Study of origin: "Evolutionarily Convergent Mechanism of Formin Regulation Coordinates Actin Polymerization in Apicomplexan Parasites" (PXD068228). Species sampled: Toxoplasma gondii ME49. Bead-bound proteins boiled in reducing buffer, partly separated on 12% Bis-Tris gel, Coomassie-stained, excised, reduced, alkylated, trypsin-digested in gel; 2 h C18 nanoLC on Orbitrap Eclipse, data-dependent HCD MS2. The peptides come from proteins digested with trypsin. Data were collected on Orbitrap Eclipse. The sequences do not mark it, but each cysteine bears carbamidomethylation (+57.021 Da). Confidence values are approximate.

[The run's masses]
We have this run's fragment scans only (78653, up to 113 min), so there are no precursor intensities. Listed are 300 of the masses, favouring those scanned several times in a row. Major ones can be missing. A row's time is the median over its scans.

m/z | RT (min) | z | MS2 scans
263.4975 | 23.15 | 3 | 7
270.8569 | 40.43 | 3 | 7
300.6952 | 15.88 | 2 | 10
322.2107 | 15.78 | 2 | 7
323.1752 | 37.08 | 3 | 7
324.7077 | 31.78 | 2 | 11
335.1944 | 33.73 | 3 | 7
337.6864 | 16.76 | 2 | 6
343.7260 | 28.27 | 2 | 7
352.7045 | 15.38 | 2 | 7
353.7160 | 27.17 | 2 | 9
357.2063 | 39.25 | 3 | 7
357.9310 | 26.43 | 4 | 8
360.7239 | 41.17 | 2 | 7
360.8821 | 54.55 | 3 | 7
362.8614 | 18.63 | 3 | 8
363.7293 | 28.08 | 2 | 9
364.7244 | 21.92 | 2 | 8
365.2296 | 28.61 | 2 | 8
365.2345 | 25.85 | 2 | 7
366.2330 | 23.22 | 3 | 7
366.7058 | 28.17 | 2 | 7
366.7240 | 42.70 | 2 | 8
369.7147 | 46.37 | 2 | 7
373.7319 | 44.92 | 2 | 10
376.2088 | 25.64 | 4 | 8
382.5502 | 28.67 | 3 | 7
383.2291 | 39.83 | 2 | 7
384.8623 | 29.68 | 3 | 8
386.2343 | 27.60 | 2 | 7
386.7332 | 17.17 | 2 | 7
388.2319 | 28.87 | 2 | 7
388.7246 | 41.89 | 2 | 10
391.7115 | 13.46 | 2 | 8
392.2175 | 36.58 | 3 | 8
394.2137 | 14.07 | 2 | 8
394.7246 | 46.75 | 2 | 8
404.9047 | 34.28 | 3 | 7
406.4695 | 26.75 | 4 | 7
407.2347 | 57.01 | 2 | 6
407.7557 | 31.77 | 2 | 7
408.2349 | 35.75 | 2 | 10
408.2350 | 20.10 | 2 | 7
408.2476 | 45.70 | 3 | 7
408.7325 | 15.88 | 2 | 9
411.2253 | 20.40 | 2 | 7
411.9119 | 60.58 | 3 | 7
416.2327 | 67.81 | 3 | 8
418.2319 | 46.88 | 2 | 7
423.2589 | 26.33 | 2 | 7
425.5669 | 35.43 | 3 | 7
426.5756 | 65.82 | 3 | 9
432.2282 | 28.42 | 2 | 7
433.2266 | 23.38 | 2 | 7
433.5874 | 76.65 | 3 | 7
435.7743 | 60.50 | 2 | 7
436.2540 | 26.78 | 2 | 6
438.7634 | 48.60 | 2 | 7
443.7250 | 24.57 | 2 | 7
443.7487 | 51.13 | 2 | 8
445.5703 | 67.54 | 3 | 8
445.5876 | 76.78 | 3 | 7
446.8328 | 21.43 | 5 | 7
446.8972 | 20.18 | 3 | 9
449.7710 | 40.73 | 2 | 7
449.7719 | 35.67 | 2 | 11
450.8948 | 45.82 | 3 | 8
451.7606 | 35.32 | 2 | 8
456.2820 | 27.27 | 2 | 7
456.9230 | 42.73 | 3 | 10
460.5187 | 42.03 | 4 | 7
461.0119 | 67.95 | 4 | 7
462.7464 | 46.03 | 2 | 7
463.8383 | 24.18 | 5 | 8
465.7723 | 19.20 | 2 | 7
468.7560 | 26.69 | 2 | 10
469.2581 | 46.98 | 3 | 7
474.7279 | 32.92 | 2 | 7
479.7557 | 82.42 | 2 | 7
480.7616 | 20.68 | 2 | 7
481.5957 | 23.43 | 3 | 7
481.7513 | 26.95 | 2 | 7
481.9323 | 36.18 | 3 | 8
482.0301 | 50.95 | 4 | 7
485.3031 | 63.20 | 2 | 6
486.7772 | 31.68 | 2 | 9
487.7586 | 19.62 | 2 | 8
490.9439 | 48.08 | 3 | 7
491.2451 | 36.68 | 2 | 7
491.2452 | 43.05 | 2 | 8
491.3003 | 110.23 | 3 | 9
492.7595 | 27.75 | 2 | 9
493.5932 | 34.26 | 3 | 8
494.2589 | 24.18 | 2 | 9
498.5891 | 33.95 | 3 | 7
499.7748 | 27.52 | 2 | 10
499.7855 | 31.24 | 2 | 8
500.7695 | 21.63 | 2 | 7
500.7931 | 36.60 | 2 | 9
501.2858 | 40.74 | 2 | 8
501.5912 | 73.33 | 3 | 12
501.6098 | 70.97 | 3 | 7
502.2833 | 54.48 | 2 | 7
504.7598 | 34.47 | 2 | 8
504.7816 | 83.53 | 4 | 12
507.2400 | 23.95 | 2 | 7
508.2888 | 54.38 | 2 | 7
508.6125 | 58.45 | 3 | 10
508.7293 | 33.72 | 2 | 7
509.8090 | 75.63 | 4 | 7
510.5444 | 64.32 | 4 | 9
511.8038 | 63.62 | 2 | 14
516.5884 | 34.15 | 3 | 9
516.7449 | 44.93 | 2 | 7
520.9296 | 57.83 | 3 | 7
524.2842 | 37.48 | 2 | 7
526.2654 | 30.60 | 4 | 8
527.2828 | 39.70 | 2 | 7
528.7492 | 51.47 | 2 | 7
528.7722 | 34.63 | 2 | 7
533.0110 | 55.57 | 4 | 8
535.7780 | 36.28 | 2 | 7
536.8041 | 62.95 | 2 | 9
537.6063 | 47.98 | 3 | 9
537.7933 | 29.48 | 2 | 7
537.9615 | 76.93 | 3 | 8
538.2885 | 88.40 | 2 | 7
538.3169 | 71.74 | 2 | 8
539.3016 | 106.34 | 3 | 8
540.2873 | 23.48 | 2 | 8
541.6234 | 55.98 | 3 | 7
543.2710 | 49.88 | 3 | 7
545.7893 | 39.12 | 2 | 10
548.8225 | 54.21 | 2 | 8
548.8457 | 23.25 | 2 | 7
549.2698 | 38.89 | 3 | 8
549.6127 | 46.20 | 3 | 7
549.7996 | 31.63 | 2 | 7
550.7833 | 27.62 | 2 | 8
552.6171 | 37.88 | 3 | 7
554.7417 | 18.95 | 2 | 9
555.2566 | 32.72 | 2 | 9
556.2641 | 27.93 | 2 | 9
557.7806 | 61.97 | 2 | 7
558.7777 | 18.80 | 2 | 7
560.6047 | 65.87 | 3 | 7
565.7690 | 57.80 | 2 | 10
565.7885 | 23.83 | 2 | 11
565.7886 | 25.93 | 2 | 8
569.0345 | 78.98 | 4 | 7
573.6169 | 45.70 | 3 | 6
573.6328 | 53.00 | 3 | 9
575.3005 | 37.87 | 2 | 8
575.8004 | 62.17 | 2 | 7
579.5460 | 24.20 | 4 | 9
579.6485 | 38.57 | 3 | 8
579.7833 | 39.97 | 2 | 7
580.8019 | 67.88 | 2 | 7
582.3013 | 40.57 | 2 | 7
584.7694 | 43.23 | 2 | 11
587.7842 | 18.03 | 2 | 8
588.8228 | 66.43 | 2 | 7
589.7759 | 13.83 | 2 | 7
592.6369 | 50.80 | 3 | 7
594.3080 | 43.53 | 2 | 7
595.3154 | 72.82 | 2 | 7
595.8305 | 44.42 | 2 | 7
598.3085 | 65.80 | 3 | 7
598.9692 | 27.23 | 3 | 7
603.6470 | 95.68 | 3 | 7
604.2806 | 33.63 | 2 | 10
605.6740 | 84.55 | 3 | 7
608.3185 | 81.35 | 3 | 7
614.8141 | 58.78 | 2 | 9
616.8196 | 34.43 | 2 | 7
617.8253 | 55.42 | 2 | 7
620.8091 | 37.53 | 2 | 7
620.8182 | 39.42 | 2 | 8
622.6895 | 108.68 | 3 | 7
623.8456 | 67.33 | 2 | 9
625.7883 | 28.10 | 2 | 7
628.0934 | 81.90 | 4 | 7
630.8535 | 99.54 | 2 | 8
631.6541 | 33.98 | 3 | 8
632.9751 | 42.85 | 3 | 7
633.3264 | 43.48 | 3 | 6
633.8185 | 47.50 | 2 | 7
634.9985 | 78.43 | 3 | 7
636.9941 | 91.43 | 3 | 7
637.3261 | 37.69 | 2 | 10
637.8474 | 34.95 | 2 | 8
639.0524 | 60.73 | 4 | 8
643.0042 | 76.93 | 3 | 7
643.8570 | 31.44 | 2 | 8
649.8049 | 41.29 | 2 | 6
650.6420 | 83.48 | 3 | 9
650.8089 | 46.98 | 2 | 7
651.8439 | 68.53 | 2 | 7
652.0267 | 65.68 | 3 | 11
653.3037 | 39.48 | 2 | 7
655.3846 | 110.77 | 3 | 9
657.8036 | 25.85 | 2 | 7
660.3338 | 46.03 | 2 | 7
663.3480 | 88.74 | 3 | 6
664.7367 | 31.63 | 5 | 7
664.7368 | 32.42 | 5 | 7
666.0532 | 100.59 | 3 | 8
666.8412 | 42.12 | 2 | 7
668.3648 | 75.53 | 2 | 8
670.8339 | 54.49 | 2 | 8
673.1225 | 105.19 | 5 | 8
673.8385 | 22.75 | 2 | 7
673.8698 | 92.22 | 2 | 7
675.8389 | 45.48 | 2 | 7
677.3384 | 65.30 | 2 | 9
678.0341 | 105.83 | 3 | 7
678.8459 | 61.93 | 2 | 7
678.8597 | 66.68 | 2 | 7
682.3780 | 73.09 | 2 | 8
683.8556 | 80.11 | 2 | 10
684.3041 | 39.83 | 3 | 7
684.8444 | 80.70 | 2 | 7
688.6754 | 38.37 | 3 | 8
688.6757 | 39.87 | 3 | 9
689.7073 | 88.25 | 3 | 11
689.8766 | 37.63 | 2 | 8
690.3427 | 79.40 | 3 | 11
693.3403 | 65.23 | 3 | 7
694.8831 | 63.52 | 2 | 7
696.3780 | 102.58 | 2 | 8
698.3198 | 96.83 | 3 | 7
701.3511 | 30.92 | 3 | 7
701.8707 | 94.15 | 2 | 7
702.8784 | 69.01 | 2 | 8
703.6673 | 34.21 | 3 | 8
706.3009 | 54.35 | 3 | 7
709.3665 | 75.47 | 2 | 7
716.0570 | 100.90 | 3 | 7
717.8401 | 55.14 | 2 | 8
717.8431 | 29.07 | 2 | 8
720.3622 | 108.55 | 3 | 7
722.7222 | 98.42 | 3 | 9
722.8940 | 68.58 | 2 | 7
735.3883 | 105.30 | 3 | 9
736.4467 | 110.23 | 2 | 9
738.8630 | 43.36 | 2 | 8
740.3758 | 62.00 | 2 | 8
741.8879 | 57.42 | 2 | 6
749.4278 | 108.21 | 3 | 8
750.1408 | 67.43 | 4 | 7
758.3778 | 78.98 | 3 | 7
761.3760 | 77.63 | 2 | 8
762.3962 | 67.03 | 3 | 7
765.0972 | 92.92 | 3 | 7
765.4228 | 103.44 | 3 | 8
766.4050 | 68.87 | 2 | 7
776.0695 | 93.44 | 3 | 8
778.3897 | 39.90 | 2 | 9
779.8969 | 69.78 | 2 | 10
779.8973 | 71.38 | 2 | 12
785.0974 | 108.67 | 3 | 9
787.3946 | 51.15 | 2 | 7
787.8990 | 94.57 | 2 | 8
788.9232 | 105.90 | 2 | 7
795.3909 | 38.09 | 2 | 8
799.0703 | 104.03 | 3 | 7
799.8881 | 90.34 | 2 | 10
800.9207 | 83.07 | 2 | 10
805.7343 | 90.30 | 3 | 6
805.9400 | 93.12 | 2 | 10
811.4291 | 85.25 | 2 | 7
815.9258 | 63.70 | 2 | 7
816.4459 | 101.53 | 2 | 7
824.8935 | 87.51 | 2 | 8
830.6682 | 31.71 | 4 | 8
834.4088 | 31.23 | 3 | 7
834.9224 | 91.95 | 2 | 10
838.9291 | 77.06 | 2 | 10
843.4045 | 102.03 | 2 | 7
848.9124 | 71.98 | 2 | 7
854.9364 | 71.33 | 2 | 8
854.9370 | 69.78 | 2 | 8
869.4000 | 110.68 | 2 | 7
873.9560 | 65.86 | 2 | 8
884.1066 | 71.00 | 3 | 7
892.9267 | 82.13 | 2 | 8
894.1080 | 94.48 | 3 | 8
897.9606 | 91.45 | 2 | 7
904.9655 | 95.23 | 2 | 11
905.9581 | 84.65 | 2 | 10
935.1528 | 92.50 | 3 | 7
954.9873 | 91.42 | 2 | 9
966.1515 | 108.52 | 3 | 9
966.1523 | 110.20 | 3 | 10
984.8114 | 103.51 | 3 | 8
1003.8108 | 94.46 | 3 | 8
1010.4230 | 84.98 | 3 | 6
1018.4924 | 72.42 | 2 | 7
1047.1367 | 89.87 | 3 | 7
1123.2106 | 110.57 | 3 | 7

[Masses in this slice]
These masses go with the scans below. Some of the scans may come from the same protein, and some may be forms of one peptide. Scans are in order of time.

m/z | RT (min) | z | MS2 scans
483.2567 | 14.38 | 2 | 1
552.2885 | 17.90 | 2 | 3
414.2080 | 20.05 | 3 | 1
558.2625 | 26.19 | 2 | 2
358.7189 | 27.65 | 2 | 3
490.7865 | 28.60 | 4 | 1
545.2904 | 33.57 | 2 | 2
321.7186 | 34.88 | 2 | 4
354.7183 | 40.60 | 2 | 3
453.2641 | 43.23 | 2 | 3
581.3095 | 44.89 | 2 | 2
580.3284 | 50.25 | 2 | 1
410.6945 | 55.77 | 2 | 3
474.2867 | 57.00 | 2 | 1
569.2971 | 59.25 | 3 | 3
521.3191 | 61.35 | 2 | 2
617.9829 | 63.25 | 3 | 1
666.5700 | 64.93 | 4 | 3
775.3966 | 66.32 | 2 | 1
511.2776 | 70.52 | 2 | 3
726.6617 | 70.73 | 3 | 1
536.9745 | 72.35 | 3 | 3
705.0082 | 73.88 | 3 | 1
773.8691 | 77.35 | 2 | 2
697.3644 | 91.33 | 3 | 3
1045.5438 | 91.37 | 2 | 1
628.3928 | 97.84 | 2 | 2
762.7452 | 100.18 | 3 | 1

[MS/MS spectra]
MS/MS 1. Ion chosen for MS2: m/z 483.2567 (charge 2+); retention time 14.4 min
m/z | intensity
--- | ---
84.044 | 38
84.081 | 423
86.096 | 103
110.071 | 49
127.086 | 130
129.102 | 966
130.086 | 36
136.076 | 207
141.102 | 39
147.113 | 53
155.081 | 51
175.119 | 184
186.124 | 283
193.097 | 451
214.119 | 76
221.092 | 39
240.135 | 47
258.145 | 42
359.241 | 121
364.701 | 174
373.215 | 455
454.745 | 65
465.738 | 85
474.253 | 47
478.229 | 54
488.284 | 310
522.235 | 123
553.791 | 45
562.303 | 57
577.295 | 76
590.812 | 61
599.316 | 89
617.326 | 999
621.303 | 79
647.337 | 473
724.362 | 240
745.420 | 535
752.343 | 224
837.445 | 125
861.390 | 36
Candidate peptides:
1) GYKEEALR, probability 99%
Marked peaks: 84.04 is Imm-E-H2O, 84.08 is Imm-K-NH3, 86.10 is Imm-L/I, 136.08 is Imm-Y, 175.12 is y1, 193.10 is a2, 221.09 is b2, 240.14 is KE-H2O internal, 258.15 is KE internal, 359.24 is y3, 364.70 is y6-NH3²⁺, 373.22 is y6²⁺, 454.75 is y7²⁺, 474.25 is p-H2O²⁺, 478.23 is b4, 488.28 is y4, 599.32 is y5-H2O, 617.33 is y5, 745.42 is y6

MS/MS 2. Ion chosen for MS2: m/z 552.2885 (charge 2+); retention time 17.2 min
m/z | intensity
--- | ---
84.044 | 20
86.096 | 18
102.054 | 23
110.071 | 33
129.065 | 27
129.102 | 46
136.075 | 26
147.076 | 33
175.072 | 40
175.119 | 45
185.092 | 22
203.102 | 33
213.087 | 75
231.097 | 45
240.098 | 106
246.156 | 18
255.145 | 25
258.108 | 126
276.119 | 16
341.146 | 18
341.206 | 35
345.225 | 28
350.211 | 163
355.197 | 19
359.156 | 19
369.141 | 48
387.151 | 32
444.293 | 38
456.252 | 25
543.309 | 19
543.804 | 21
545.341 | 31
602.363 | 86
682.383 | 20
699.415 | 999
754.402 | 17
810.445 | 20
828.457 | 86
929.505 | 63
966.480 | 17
Candidate peptides:
1) SSTEPGTVVAR, probability 99%
Marked peaks: 84.04 is Imm-E-H2O, 102.05 is Imm-E, 147.08 is a2, 175.07 is b2, 175.12 is y1, 203.10 is TE-CO internal, 213.09 is TE-H2O internal, 231.10 is TE internal, 246.16 is y2, 258.11 is b3-H2O, 276.12 is b3, 341.21 is y7-H2O²⁺, 345.23 is y3, 350.21 is y7²⁺, 355.20 is PGTV internal, 387.15 is b4-H2O, 444.29 is y4, 456.25 is y9-H2O²⁺, 545.34 is y5, 602.36 is y6, 682.38 is y7-NH3, 699.42 is y7, 810.45 is y8-H2O, 828.46 is y8, 929.51 is y9

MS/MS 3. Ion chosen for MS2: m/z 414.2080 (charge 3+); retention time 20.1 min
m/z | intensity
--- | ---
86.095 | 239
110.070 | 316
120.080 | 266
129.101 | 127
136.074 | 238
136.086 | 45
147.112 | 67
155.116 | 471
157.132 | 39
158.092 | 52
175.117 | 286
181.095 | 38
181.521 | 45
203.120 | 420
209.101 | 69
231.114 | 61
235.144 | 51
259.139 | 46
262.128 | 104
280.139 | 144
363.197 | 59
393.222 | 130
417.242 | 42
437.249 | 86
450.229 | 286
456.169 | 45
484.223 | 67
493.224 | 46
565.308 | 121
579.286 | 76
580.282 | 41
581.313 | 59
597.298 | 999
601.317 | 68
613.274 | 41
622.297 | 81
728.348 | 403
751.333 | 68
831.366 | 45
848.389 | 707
Candidate peptides:
1) IAAHPENDFAR, probability 99%
Marked peaks: 86.10 is Imm-L/I, 110.07 is Imm-H, 120.08 is Imm-F, 157.13 is a2, 158.09 is y1-NH3, 175.12 is y1, 280.14 is AAH internal, 393.22 is b4, 456.17 is PEND internal, 484.22 is y8-H2O²⁺, 493.22 is y8²⁺, 622.30 is y5, 751.33 is y6, 831.37 is b8-NH3, 848.39 is b8

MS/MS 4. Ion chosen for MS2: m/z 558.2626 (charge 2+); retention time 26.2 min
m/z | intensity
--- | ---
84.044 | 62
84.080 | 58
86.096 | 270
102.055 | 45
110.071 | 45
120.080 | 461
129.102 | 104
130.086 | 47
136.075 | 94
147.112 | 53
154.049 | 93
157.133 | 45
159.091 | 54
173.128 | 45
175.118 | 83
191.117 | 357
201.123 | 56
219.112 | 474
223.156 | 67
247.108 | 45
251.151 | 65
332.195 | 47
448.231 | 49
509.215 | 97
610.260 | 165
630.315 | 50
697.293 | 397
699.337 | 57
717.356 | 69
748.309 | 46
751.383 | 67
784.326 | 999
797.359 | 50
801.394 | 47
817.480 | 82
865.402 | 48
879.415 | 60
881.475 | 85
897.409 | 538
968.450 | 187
Candidate peptides:
1) FALSSTSCSR, probability 99%
Marked peaks: 86.10 is Imm-L/I, 120.08 is Imm-F, 173.13 is LS-CO internal, 175.12 is y1, 191.12 is a2, 201.12 is LS internal, 219.11 is b2, 332.20 is b3, 509.22 is y4, 610.26 is y5, 697.29 is y6, 784.33 is y7, 897.41 is y8, 968.45 is y9

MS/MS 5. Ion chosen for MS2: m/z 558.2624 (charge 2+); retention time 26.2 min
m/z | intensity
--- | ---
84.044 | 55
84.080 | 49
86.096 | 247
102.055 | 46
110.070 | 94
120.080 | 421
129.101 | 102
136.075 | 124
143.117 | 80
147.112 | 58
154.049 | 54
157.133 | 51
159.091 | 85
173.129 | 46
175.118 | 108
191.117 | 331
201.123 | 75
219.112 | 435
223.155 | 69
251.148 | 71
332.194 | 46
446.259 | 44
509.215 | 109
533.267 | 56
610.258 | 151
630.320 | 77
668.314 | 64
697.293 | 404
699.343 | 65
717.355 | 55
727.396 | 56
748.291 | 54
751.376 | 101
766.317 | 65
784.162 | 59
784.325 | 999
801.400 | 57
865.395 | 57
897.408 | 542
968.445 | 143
Same precursor as scan 4 and at about the same time. The peaks in common include that scan's b3, y1, y4, y5, y6, y7, y8 and y9.
Candidate peptides:
1) FALSSTSCSR, probability 99%
Marked peaks: 86.10 is Imm-L/I, 120.08 is Imm-F, 173.13 is LS-CO internal, 175.12 is y1, 191.12 is a2, 201.12 is LS internal, 219.11 is b2, 332.19 is b3, 509.22 is y4, 610.26 is y5, 697.29 is y6, 766.32 is y7-H2O, 784.33 is y7, 897.41 is y8, 968.45 is y9

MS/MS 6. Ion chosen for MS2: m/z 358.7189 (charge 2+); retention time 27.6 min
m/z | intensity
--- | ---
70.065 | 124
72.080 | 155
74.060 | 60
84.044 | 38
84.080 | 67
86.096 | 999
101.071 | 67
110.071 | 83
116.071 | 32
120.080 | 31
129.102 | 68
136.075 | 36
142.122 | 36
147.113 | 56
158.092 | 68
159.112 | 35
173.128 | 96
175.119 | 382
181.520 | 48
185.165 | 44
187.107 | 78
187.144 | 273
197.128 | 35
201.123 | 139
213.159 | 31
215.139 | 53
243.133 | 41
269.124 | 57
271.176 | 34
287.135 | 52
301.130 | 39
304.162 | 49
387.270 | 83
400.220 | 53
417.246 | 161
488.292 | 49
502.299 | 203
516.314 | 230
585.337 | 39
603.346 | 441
Candidate peptides:
1) LTANLGK, probability 90%
Marked peaks: 74.06 is Imm-T, 84.08 is Imm-K-NH3, 86.10 is Imm-L/I, 129.10 is y1-H2O, 147.11 is y1, 187.11 is y2-NH3, 187.14 is a2, 197.13 is b2-H2O, 215.14 is b2, 269.12 is TAN-H2O internal, 287.14 is TAN internal, 400.22 is b4, 502.30 is y5, 585.34 is y6-H2O, 603.35 is y6

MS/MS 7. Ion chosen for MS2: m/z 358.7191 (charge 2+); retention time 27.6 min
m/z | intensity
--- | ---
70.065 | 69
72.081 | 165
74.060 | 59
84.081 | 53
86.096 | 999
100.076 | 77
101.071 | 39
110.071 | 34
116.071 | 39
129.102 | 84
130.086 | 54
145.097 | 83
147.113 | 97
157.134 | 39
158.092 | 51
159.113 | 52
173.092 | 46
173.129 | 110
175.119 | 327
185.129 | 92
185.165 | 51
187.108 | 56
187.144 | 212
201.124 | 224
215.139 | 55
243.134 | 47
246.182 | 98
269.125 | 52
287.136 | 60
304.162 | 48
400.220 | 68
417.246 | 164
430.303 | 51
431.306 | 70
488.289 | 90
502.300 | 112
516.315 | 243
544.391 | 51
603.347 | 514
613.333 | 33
The same precursor as scan 6 and at about the same time. Shared peaks include scan 6's b2, b4, y1, y5 and y6.
Candidate peptides:
1) LTANLGK, probability 90%
Marked peaks: 74.06 is Imm-T, 84.08 is Imm-K-NH3, 86.10 is Imm-L/I, 129.10 is y1-H2O, 130.09 is y1-NH3, 145.10 is TA-CO internal, 147.11 is y1, 173.09 is TA internal, 187.11 is y2-NH3, 187.14 is a2, 215.14 is b2, 269.13 is TAN-H2O internal, 287.14 is TAN internal, 400.22 is b4, 502.30 is y5, 603.35 is y6

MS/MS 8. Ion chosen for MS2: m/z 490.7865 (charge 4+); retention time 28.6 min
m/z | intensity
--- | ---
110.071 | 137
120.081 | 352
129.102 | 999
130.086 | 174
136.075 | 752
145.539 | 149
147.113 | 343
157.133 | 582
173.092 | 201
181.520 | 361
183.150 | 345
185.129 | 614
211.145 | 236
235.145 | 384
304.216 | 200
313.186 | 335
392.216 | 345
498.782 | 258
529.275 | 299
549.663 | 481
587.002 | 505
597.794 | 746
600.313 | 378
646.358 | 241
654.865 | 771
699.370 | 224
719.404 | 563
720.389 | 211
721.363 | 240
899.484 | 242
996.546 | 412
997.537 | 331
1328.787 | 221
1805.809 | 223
Candidate peptides:
1) LAEPLKPSKPSLVAHSASK, probability 99%
Marked peaks: 110.07 is Imm-H, 129.10 is y1-H2O, 130.09 is y1-NH3, 147.11 is y1, 157.13 is a2, 183.15 is PL-CO internal, 185.13 is b2, 211.15 is PL internal, 313.19 is KPS internal, 392.22 is y4, 498.78 is y10²⁺, 529.28 is y5, 549.66 is y16³⁺, 600.31 is y6, 646.36 is y13-NH3²⁺, 654.87 is y13²⁺, 699.37 is y7, 899.48 is y9, 996.55 is y10

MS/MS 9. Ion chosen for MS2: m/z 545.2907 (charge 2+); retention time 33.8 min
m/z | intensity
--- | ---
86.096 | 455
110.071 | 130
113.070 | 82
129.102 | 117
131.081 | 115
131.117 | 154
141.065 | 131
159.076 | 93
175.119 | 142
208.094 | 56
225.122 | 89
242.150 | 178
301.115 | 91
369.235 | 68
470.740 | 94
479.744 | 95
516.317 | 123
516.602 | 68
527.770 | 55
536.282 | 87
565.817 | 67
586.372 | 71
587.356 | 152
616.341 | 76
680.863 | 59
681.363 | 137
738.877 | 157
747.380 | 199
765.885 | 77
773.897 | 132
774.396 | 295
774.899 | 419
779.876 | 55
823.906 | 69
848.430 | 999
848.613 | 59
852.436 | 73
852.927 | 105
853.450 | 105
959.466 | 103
Candidate peptides:
1) LQTCAELVR, probability 99%
Marked peaks: 86.10 is Imm-L/I, 175.12 is y1, 225.12 is b2-NH3, 242.15 is b2, 479.74 is y8-H2O²⁺, 516.32 is y4, 536.28 is p-H2O²⁺, 587.36 is y5, 747.38 is y6, 848.43 is y7, 959.47 is y8-NH3

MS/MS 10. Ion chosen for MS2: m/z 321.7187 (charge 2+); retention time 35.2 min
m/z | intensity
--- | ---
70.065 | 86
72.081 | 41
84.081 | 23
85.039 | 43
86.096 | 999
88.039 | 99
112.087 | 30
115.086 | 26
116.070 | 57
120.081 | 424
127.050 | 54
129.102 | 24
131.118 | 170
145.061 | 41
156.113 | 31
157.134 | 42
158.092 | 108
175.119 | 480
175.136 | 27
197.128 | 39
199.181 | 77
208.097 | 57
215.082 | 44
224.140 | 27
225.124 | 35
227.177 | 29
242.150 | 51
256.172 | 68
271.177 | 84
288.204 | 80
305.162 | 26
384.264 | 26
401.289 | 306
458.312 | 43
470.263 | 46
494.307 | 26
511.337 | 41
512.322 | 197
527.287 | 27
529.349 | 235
Candidate peptides: unidentified

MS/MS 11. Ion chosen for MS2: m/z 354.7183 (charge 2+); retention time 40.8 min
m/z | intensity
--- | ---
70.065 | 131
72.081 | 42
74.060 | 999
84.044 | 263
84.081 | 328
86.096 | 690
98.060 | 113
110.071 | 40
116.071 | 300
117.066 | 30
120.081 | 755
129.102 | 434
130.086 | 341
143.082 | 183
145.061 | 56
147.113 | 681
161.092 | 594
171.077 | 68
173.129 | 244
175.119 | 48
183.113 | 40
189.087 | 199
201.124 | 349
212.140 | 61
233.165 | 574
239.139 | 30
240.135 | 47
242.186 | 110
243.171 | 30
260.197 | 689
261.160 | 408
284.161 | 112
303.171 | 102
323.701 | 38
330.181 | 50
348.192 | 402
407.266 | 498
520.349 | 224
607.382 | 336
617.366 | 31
Candidate peptides: unidentified

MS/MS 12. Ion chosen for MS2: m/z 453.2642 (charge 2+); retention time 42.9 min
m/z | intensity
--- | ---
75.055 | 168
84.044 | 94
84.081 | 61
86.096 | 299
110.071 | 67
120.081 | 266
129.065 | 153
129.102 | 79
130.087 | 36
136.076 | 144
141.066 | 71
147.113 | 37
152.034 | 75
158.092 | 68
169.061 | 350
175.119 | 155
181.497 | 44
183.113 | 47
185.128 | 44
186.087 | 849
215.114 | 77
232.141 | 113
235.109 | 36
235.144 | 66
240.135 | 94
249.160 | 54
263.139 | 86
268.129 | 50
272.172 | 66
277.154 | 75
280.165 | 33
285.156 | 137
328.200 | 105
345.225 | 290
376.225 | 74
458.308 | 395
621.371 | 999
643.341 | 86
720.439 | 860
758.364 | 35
Candidate peptides: unassigned

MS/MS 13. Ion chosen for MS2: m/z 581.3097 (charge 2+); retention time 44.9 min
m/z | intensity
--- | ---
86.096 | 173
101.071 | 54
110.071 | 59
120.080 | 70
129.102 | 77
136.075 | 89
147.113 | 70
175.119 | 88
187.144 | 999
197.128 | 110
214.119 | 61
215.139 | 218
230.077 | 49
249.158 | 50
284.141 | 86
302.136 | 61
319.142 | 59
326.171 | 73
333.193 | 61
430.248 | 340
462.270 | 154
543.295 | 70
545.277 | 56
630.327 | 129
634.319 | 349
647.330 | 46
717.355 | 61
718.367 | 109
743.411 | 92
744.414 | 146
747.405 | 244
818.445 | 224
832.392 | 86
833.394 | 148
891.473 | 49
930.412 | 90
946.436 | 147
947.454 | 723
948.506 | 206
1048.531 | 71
Candidate peptides:
1) LTEALGDSLSR, probability 99%
Marked peaks: 86.10 is Imm-L/I, 175.12 is y1, 187.14 is a2, 197.13 is b2-H2O, 215.14 is b2, 302.14 is TEA internal, 326.17 is b3-H2O, 462.27 is y4, 634.32 is y6, 747.41 is y7, 818.45 is y8, 1048.53 is y10
Further peaks fit a co-eluting peptide: TLNDATDPWK [z=2] - 147.11 is y1, 333.19 is y2, 430.25 is y3, 545.28 is y4, 717.36 is y6, 832.39 is y7, 946.44 is y8

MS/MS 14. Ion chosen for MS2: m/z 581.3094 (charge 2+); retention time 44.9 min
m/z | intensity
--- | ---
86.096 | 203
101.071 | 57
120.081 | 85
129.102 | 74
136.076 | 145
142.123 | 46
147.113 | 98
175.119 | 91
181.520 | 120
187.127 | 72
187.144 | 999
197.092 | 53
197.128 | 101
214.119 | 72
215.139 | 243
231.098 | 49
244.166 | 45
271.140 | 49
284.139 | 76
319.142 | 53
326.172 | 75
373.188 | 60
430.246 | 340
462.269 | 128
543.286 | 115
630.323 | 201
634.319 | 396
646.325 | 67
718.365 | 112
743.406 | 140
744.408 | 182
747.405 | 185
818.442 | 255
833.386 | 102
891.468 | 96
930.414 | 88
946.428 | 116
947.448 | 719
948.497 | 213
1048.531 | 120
Same precursor as scan 13 and at about the same time. Shared peaks include scan 13's b2, y1, y4, y6, y7, y8 and y10.
Candidate peptides:
1) LTEALGDSLSR, probability 99%
Marked peaks: 86.10 is Imm-L/I, 175.12 is y1, 187.14 is a2, 197.13 is b2-H2O, 215.14 is b2, 231.10 is TE internal, 326.17 is b3-H2O, 462.27 is y4, 634.32 is y6, 747.41 is y7, 818.44 is y8, 1048.53 is y10

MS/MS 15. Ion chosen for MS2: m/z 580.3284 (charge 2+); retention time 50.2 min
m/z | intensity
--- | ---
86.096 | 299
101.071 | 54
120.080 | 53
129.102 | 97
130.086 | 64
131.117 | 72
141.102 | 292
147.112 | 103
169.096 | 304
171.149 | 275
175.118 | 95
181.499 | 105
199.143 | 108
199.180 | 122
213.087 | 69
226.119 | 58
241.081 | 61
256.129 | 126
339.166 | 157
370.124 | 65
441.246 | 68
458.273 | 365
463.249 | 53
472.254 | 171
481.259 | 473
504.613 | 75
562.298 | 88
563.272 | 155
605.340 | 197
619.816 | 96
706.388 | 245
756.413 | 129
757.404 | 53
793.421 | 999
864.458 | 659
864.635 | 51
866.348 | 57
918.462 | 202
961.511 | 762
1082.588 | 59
Candidate peptides:
1) VVPASTFPSVR, probability 99%
Marked peaks: 120.08 is Imm-F, 141.10 is PA-CO internal, 169.10 is PA internal, 171.15 is a2, 175.12 is y1, 199.14 is b2, 256.13 is PAS internal, 441.25 is y4-NH3, 458.27 is y4, 472.25 is y9-H2O²⁺, 481.26 is y9²⁺, 605.34 is y5, 706.39 is y6, 793.42 is y7, 864.46 is y8, 961.51 is y9

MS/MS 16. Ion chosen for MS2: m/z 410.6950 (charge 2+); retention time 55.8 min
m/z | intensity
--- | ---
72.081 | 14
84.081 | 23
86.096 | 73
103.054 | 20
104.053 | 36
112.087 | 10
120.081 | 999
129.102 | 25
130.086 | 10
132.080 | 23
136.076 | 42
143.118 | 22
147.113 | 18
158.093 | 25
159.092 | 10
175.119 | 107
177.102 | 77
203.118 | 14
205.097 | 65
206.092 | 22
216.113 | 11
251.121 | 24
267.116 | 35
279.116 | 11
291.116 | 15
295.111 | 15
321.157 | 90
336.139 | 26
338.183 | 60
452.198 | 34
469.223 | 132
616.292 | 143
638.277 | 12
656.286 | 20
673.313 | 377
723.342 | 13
Candidate peptides: none found

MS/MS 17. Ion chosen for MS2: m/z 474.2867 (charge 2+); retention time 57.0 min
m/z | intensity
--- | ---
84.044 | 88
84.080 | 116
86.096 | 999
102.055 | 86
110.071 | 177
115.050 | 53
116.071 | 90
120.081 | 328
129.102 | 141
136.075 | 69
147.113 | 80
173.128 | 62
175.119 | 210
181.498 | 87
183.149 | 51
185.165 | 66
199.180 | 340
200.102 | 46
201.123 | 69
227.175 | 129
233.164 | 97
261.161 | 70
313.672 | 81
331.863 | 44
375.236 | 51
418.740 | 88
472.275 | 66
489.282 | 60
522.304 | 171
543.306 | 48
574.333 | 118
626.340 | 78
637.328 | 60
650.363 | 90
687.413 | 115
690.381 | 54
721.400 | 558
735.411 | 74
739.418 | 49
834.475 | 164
Candidate peptides:
1) LLAQFTVR, probability 98%
Marked peaks: 84.04 is Imm-Q-NH3, 86.10 is Imm-L/I, 120.08 is Imm-F, 173.13 is TV-CO internal, 175.12 is y1, 199.18 is a2, 200.10 is AQ internal, 201.12 is TV internal, 227.18 is b2, 375.24 is y3, 522.30 is y4, 650.36 is y5, 721.40 is y6

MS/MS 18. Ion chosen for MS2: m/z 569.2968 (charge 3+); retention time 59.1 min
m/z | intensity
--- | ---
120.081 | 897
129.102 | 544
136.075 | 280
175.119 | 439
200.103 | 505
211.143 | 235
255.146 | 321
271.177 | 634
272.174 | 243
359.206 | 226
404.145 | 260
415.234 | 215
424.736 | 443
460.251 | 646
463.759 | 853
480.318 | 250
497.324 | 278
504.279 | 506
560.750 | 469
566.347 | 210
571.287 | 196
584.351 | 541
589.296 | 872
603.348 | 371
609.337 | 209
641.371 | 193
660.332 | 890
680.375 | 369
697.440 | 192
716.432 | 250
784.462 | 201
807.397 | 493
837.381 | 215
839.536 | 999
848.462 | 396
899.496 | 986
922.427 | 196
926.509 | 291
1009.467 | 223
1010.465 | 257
Candidate peptides:
1) RLVQSLSDFAETSPR, probability 90%
Marked peaks: 120.08 is Imm-F, 175.12 is y1, 255.15 is y2-NH3, 272.17 is y2, 359.21 is y3, 460.25 is y4, 497.32 is b4, 566.35 is b5-H2O, 571.29 is y5-H2O, 584.35 is b5, 589.30 is y5, 660.33 is y6, 697.44 is b6, 784.46 is b7, 807.40 is y7, 899.50 is b8, 922.43 is y8, 1009.47 is y9, 1010.47 is y9 isotope

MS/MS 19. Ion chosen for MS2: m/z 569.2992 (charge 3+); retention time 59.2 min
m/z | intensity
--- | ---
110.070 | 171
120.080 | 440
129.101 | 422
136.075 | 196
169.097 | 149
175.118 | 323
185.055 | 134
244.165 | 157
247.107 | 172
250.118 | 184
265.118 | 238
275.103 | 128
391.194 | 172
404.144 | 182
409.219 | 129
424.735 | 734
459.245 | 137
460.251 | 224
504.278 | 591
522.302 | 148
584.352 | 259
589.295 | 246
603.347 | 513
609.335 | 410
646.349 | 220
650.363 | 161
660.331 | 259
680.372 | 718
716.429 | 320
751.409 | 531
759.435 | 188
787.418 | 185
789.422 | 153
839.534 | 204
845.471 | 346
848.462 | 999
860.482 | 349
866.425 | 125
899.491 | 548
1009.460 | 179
Same precursor as scan 18 and at about the same time. Shared peaks include scan 18's b5, b8, y1, y4, y5, y6 and y9.
Candidate peptides:
1) RLVQSLSDFAETSPR, probability 99%
Marked peaks: 120.08 is Imm-F, 175.12 is y1, 460.25 is y4, 584.35 is b5, 589.30 is y5, 660.33 is y6, 899.49 is b8, 1009.46 is y9

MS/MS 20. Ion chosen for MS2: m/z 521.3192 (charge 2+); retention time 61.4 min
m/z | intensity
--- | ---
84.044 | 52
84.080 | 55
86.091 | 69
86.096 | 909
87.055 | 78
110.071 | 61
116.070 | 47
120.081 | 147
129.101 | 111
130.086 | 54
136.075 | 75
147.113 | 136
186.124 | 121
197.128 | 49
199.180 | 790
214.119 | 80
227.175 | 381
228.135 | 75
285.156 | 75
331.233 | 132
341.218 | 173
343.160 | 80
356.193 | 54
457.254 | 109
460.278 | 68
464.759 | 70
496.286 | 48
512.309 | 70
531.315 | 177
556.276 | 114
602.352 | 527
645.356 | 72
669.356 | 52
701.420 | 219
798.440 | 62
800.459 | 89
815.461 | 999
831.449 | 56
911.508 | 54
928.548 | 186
Candidate peptides:
1) LLNVAAEALK, probability 99%
Marked peaks: 84.04 is Imm-E-H2O, 84.08 is Imm-K-NH3, 86.10 is Imm-L/I, 87.06 is Imm-N, 129.10 is y1-H2O, 130.09 is y1-NH3, 147.11 is y1, 186.12 is NV-CO internal, 199.18 is a2, 214.12 is NV internal, 227.18 is b2, 228.14 is LN internal, 285.16 is NVA internal, 331.23 is y3, 341.22 is b3, 343.16 is AAEA internal, 356.19 is NVAA internal, 460.28 is y4, 512.31 is p-H2O²⁺, 531.32 is y5, 602.35 is y6, 701.42 is y7, 798.44 is y8-NH3, 815.46 is y8, 928.55 is y9

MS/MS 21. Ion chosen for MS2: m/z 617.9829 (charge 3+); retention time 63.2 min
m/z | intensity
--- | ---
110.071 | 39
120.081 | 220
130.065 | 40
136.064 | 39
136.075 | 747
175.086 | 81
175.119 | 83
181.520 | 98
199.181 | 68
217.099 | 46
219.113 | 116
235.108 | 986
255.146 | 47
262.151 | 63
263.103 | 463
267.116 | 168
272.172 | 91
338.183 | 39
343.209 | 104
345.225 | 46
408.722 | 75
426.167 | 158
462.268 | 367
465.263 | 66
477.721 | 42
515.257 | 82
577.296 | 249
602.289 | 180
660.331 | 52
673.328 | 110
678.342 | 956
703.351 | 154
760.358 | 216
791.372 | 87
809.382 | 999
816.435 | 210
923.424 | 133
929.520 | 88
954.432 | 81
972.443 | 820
Candidate peptides:
1) DHHSLLLLYSASGDAPR, probability 99%
Marked peaks: 110.07 is Imm-H, 136.08 is Imm-Y, 175.12 is y1, 255.15 is y2-NH3, 272.17 is y2, 338.18 is HSL internal, 343.21 is y3, 408.72 is b7²⁺, 465.26 is b8²⁺, 515.26 is y5, 602.29 is y6, 673.33 is y7, 703.35 is b6, 760.36 is y8, 816.44 is b7, 923.42 is y9, 929.52 is b8

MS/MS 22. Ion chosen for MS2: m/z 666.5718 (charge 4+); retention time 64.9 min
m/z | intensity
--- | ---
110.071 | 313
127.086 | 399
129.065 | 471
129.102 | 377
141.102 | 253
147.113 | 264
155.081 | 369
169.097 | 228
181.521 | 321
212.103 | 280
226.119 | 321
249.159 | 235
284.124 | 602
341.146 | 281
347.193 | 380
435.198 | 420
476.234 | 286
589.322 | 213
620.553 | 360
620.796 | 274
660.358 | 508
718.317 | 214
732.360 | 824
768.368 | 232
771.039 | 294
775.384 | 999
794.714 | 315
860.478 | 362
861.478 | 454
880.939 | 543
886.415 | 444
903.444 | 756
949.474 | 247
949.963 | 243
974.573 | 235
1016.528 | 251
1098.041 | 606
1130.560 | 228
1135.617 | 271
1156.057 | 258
Candidate peptides:
1) AGGPADPAEHPEKFENLQDAIEAEK, probability 99%
Marked peaks: 110.07 is Imm-H, 127.09 is GP-CO internal, 129.07 is b2, 129.10 is y1-H2O, 141.10 is PA-CO internal, 147.11 is y1, 155.08 is GP internal, 169.10 is PA internal, 212.10 is GGP internal, 226.12 is GPA internal, 284.12 is PAD internal, 341.15 is GPAD internal, 347.19 is y3, 435.20 is PAEH internal, 476.23 is y4, 589.32 is y5, 660.36 is y6, 732.36 is y19³⁺, 775.38 is y7, 880.94 is y15²⁺, 886.42 is y8-NH3, 903.44 is y8, 949.47 is y16²⁺, 1016.53 is y9, 1098.04 is y19²⁺, 1130.56 is y10

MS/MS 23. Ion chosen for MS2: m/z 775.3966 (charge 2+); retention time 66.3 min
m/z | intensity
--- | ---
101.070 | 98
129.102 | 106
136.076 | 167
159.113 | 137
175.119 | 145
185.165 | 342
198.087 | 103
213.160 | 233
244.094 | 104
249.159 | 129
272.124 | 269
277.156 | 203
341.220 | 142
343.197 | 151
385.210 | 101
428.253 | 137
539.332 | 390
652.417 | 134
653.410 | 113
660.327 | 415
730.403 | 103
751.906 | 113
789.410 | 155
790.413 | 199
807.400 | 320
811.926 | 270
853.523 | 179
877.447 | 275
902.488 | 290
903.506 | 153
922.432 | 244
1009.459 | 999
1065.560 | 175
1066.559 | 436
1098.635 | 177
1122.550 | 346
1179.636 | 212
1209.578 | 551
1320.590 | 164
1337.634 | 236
Compared with scan 18, the neutral mass is about 156.09 Da lighter. Recurring here: that scan's y1, y6, y7, y8 and y9. Moved by the same mass: that scan's b5 to 428.25 (b4 here).
Candidate peptides:
1) LVQSLSDFAETSPR, probability 99%
Marked peaks: 101.07 is Imm-Q, 175.12 is y1, 185.17 is a2, 213.16 is b2, 341.22 is b3, 428.25 is b4, 660.33 is y6, 807.40 is y7, 922.43 is y8, 1009.46 is y9, 1122.55 is y10, 1209.58 is y11, 1337.63 is y12

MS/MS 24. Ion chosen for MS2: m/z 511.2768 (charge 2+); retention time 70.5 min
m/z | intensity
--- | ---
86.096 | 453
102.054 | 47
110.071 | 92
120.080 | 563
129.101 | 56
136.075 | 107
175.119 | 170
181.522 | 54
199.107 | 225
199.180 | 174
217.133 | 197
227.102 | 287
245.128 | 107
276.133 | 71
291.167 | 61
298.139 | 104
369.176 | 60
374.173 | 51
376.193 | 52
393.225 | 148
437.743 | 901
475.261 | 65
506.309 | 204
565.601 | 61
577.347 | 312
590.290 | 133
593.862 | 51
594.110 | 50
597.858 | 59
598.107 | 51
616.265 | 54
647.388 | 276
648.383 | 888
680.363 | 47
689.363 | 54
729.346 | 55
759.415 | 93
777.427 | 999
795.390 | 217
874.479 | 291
Candidate peptides:
1) FPEAALFAR, probability 99%
Marked peaks: 86.10 is Imm-L/I, 102.05 is Imm-E, 120.08 is Imm-F, 175.12 is y1, 199.11 is PE-CO internal, 217.13 is a2, 227.10 is PE internal, 245.13 is b2, 298.14 is PEA internal, 369.18 is PEAA internal, 374.17 is b3, 393.23 is y3, 437.74 is y8²⁺, 506.31 is y4, 577.35 is y5, 648.38 is y6, 759.42 is y7-H2O, 777.43 is y7, 874.48 is y8

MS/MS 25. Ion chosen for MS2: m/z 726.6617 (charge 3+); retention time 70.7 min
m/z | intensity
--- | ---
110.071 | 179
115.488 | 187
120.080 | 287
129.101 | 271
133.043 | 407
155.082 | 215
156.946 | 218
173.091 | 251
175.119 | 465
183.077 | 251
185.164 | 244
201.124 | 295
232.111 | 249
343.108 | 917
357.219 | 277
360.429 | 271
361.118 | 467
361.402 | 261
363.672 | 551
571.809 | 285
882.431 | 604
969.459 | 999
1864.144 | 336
Candidate peptides:
1) EACVSGFDETLSGVPADMHR, probability 90%
Marked peaks: 110.07 is Imm-H, 120.08 is Imm-F, 133.04 is Imm-C(cam), 173.09 is a2, 175.12 is y1, 183.08 is b2-H2O, 201.12 is LS internal, 343.11 is b3-H2O, 361.12 is b3, 363.67 is y6²⁺, 882.43 is y8, 969.46 is y9

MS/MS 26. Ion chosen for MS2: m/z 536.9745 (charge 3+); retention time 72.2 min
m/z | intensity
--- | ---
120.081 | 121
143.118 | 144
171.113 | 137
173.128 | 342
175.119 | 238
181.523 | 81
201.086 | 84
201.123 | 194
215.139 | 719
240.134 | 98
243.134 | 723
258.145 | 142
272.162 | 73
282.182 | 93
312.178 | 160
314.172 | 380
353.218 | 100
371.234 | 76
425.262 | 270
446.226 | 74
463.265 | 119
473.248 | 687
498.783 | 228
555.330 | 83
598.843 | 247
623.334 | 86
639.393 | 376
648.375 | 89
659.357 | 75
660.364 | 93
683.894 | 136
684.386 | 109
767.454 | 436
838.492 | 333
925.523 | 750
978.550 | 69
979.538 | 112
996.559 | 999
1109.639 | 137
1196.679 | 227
Candidate peptides:
1) LEAVSIASAQTILHR, probability 99%
Marked peaks: 143.12 is AV-CO internal, 171.11 is AV internal, 173.13 is SI-CO internal, 175.12 is y1, 201.09 is EA internal, 201.12 is SI internal, 215.14 is a2, 240.13 is AVS-H2O internal, 243.13 is b2, 258.15 is AVS internal, 272.16 is SIA internal, 312.18 is y2, 314.17 is b3, 425.26 is y3, 463.27 is y8²⁺, 498.78 is y9²⁺, 555.33 is y10²⁺, 598.84 is y11²⁺, 639.39 is y5, 648.38 is y12²⁺, 683.89 is y13²⁺, 767.45 is y6, 838.49 is y7, 925.52 is y8, 978.55 is y9-H2O, 979.54 is y9-NH3, 996.56 is y9, 1109.64 is y10, 1196.68 is y11

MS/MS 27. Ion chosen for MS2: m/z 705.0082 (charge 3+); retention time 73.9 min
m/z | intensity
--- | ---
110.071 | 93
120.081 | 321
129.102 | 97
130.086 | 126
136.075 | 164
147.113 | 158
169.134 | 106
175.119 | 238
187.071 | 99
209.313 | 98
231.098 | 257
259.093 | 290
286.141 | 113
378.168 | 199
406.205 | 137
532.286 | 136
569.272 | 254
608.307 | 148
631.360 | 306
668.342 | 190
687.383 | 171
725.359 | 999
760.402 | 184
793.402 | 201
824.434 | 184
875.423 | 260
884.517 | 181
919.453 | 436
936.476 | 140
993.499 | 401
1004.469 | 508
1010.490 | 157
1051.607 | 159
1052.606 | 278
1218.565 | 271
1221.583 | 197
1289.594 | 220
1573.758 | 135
Candidate peptides:
1) RVEFVEDEVDAVGVYSGSR, probability 90%
Marked peaks: 120.08 is b2-NH3²⁺, 136.08 is Imm-Y, 175.12 is y1, 187.07 is DA internal, 286.14 is VDA internal, 406.21 is y4, 532.29 is b4, 569.27 is y5, 631.36 is b5, 668.34 is y6, 725.36 is y7, 760.40 is b6, 824.43 is y8, 875.42 is b7, 1004.47 is b8, 1010.49 is y10, 1218.57 is b10, 1221.58 is y12-NH3, 1289.59 is b11

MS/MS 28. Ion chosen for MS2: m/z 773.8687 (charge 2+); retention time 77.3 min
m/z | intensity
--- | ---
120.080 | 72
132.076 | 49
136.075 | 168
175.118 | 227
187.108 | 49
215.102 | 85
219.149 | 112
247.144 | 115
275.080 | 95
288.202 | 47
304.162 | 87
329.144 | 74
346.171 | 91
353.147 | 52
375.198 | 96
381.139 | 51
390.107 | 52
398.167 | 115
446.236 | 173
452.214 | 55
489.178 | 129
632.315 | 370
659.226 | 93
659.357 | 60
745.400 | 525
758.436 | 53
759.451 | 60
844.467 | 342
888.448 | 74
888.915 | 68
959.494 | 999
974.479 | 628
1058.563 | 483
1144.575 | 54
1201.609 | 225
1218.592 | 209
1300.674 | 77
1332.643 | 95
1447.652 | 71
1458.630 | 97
Candidate peptides:
1) VDNCVDVLWAAER, probability 99%
Marked peaks: 175.12 is y1, 187.11 is a2, 215.10 is b2, 275.08 is NC internal, 304.16 is y2, 329.14 is b3, 375.20 is y3, 390.11 is DNC internal, 446.24 is y4, 489.18 is b4, 632.32 is y5, 745.40 is y6, 844.47 is y7, 959.49 is y8, 1058.56 is y9, 1218.59 is y10, 1332.64 is y11, 1447.65 is y12

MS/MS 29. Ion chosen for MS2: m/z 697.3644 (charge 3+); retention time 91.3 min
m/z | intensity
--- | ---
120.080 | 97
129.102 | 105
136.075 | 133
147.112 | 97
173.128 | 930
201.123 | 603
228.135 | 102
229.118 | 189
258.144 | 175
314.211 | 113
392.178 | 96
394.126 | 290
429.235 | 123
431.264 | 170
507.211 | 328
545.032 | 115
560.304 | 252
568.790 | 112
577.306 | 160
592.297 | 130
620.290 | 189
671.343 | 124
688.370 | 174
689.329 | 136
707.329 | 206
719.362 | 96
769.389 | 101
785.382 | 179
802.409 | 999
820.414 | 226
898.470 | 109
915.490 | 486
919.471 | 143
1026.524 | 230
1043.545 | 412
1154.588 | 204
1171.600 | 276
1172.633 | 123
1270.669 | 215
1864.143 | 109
Candidate peptides:
1) SLLDYDIVQQINQEGVQK, probability 99%
Marked peaks: 129.10 is y1-H2O, 136.08 is Imm-Y, 147.11 is y1, 173.13 is a2, 201.12 is b2, 228.14 is VQ internal, 229.12 is LD internal, 258.14 is y2-NH3, 314.21 is b3, 394.13 is DYD internal, 429.24 is b4, 431.26 is y4, 507.21 is LDYD internal, 560.30 is y5, 577.31 is y10-H2O²⁺, 592.30 is b5, 671.34 is y6-NH3, 688.37 is y6, 707.33 is b6, 785.38 is y7-NH3, 802.41 is y7, 820.41 is b7, 898.47 is y8-NH3, 915.49 is y8, 919.47 is b8, 1026.52 is y9-NH3, 1043.55 is y9, 1154.59 is y10-NH3, 1171.60 is y10, 1270.67 is y11

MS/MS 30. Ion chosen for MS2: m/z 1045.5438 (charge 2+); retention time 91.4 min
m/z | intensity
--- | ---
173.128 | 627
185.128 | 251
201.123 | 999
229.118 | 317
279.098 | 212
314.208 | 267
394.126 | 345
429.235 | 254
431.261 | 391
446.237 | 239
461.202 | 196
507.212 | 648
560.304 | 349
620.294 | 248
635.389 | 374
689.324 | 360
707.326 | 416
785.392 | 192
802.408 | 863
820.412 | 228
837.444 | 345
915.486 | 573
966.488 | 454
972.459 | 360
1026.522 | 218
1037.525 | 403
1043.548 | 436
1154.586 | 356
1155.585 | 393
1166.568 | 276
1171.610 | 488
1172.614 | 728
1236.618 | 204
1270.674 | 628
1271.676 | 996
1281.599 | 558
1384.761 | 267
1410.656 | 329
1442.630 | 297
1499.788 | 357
The same neutral mass as scan 29, in a different charge state and at about the same time. Recurring here: that scan's b7, y4, y5, y7, y8, y9, y10 and y11.
Candidate peptides:
1) SLLDYDIVQQINQEGVQK, probability 99%
Marked peaks: 173.13 is a2, 201.12 is b2, 229.12 is LD internal, 279.10 is DY internal, 314.21 is b3, 394.13 is DYD internal, 429.24 is b4, 431.26 is y4, 507.21 is LDYD internal, 560.30 is y5, 707.33 is b6, 802.41 is y7, 820.41 is b7, 915.49 is y8, 1026.52 is y9-NH3, 1043.55 is y9, 1154.59 is y10-NH3, 1155.59 is y10-NH3 isotope, 1171.61 is y10, 1270.67 is y11

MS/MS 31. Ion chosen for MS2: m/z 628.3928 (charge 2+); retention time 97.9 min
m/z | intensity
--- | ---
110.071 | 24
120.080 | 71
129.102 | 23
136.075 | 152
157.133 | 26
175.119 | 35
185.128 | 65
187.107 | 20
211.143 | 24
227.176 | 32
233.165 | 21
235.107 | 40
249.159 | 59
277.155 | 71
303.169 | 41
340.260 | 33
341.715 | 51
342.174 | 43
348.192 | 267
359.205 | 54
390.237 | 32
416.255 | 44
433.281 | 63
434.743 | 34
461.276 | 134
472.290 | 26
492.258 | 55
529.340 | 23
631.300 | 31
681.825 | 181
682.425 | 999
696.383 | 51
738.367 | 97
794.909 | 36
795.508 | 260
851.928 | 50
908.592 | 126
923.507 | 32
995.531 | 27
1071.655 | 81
Candidate peptides:
1) LAYLLPLLPSR, probability 99%
Marked peaks: 136.08 is Imm-Y, 157.13 is a2, 175.12 is y1, 185.13 is b2, 211.14 is LP internal, 227.18 is LL internal, 235.11 is AY internal, 249.16 is YL-CO internal, 277.16 is YL internal, 341.72 is y6²⁺, 342.17 is y3-NH3, 348.19 is b3, 359.21 is y3, 390.24 is YLL internal, 433.28 is a4, 461.28 is b4, 472.29 is y4, 682.43 is y6, 795.51 is y7, 908.59 is y8, 1071.66 is y9

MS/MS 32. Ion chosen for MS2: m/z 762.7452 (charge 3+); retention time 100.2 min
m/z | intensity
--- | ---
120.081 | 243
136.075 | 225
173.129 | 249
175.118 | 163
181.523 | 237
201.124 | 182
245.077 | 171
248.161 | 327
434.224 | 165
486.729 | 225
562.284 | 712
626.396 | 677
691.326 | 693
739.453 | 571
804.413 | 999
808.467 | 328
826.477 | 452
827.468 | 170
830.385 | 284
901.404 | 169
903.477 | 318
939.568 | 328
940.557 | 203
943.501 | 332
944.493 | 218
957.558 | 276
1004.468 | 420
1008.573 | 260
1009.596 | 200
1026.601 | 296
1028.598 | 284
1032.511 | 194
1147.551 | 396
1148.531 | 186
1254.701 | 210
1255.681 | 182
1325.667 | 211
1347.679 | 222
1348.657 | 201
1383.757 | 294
Candidate peptides:
1) IRNELLSISLDEVLEGAGETK, probability 99%
Marked peaks: 173.13 is LS-CO internal, 201.12 is LS internal, 245.08 is DE internal, 248.16 is y2, 434.22 is y4, 562.28 is y6, 691.33 is y7, 739.45 is b6, 804.41 is y8, 808.47 is b7-H2O, 826.48 is b7, 903.48 is y9, 939.57 is b8, 943.50 is y18-NH3²⁺, 1008.57 is b9-H2O, 1026.60 is b9, 1032.51 is y10, 1147.55 is y11, 1254.70 is b11, 1347.68 is y13, 1383.76 is b12

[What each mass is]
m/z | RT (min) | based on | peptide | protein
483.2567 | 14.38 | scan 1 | GYKEEALR | Beta'-coat protein (S8GEA9)
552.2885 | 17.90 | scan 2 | SSTEPGTVVAR | Beta'-coat protein (S8GEA9)
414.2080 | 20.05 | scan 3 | IAAHPENDFAR | Beta'-coat protein (S8GEA9)
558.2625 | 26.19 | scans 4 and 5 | FALSSTSCSR | Transmembrane protein (S8GPS4)
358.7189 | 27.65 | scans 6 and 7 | LTANLGK | Transmembrane protein (S8EWT7)
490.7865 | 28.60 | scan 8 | LAEPLKPSKPSLVAHSASK | Cyclin 4, putative (S8GH68)
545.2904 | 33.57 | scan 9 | LQTCAELVR | Beta'-coat protein (S8GEA9)
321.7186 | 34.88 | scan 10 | not assigned | -
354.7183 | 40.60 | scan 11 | not assigned | -
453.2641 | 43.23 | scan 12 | not assigned | -
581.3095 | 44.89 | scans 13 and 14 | LTEALGDSLSR | Peptidase family M3 protein (S8GJE2)
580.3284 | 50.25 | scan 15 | VVPASTFPSVR | Beta'-coat protein (S8GEA9)
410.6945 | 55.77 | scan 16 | not assigned | -
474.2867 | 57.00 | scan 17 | LLAQFTVR | Peptidase family M3 protein (S8GJE2)
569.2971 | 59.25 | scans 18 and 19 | RLVQSLSDFAETSPR | Transmembrane protein (S8GPS4)
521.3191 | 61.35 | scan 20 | LLNVAAEALK | Beta'-coat protein (S8GEA9)
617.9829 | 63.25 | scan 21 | DHHSLLLLYSASGDAPR | Beta'-coat protein (S8GEA9)
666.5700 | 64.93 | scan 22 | AGGPADPAEHPEKFENLQDAIEAEK | Beta'-coat protein (S8GEA9)
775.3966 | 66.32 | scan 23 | LVQSLSDFAETSPR | Transmembrane protein (S8GPS4)
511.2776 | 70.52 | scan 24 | FPEAALFAR | Beta'-coat protein (S8GEA9)
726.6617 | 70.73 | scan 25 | EACVSGFDETLSGVPADMHR | Beta'-coat protein (S8GEA9)
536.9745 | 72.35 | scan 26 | LEAVSIASAQTILHR | Cyclin 4, putative (S8GH68)
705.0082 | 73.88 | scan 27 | RVEFVEDEVDAVGVYSGSR | Beta'-coat protein (S8GEA9)
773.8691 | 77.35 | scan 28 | VDNCVDVLWAAER | Beta'-coat protein (S8GEA9)
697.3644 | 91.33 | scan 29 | SLLDYDIVQQINQEGVQK | Beta'-coat protein (S8GEA9)
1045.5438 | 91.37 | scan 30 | SLLDYDIVQQINQEGVQK | Beta'-coat protein (S8GEA9)
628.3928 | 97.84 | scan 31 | LAYLLPLLPSR | Transmembrane protein (S8GPS4)
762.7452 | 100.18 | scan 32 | IRNELLSISLDEVLEGAGETK | Beta'-coat protein (S8GEA9)

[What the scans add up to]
- Scans 1, 2, 3, 9, 15, 20, 21, 22, 24, 25, 27, 28, 29, 30 and 32: 14 peptides of Beta'-coat protein (TGME49_235020, S8GEA9). These scans cover residues 683-690, 708-716, 721-731, 757-783, 800-821, 865-889, 898-947, 975-994, 1120-1138 and 1180-1190 of its 1256 residues.
- Scans 4, 5, 18, 19, 23 and 31: 4 peptides of Transmembrane protein (TGME49_244550, S8GPS4). These scans cover residues 316-326, 331-340 and 410-424 of its 631 residues.
- Scans 8 and 26: 2 peptides of Cyclin 4, putative (TGME49_264690, S8GH68). These scans cover residues 48-62 and 263-281 of its 634 residues.
- Scans 13, 14 and 17: 2 peptides of Peptidase family M3 protein (TGME49_272670, S8GJE2). These scans cover residues 303-313 and 726-733 of its 1094 residues.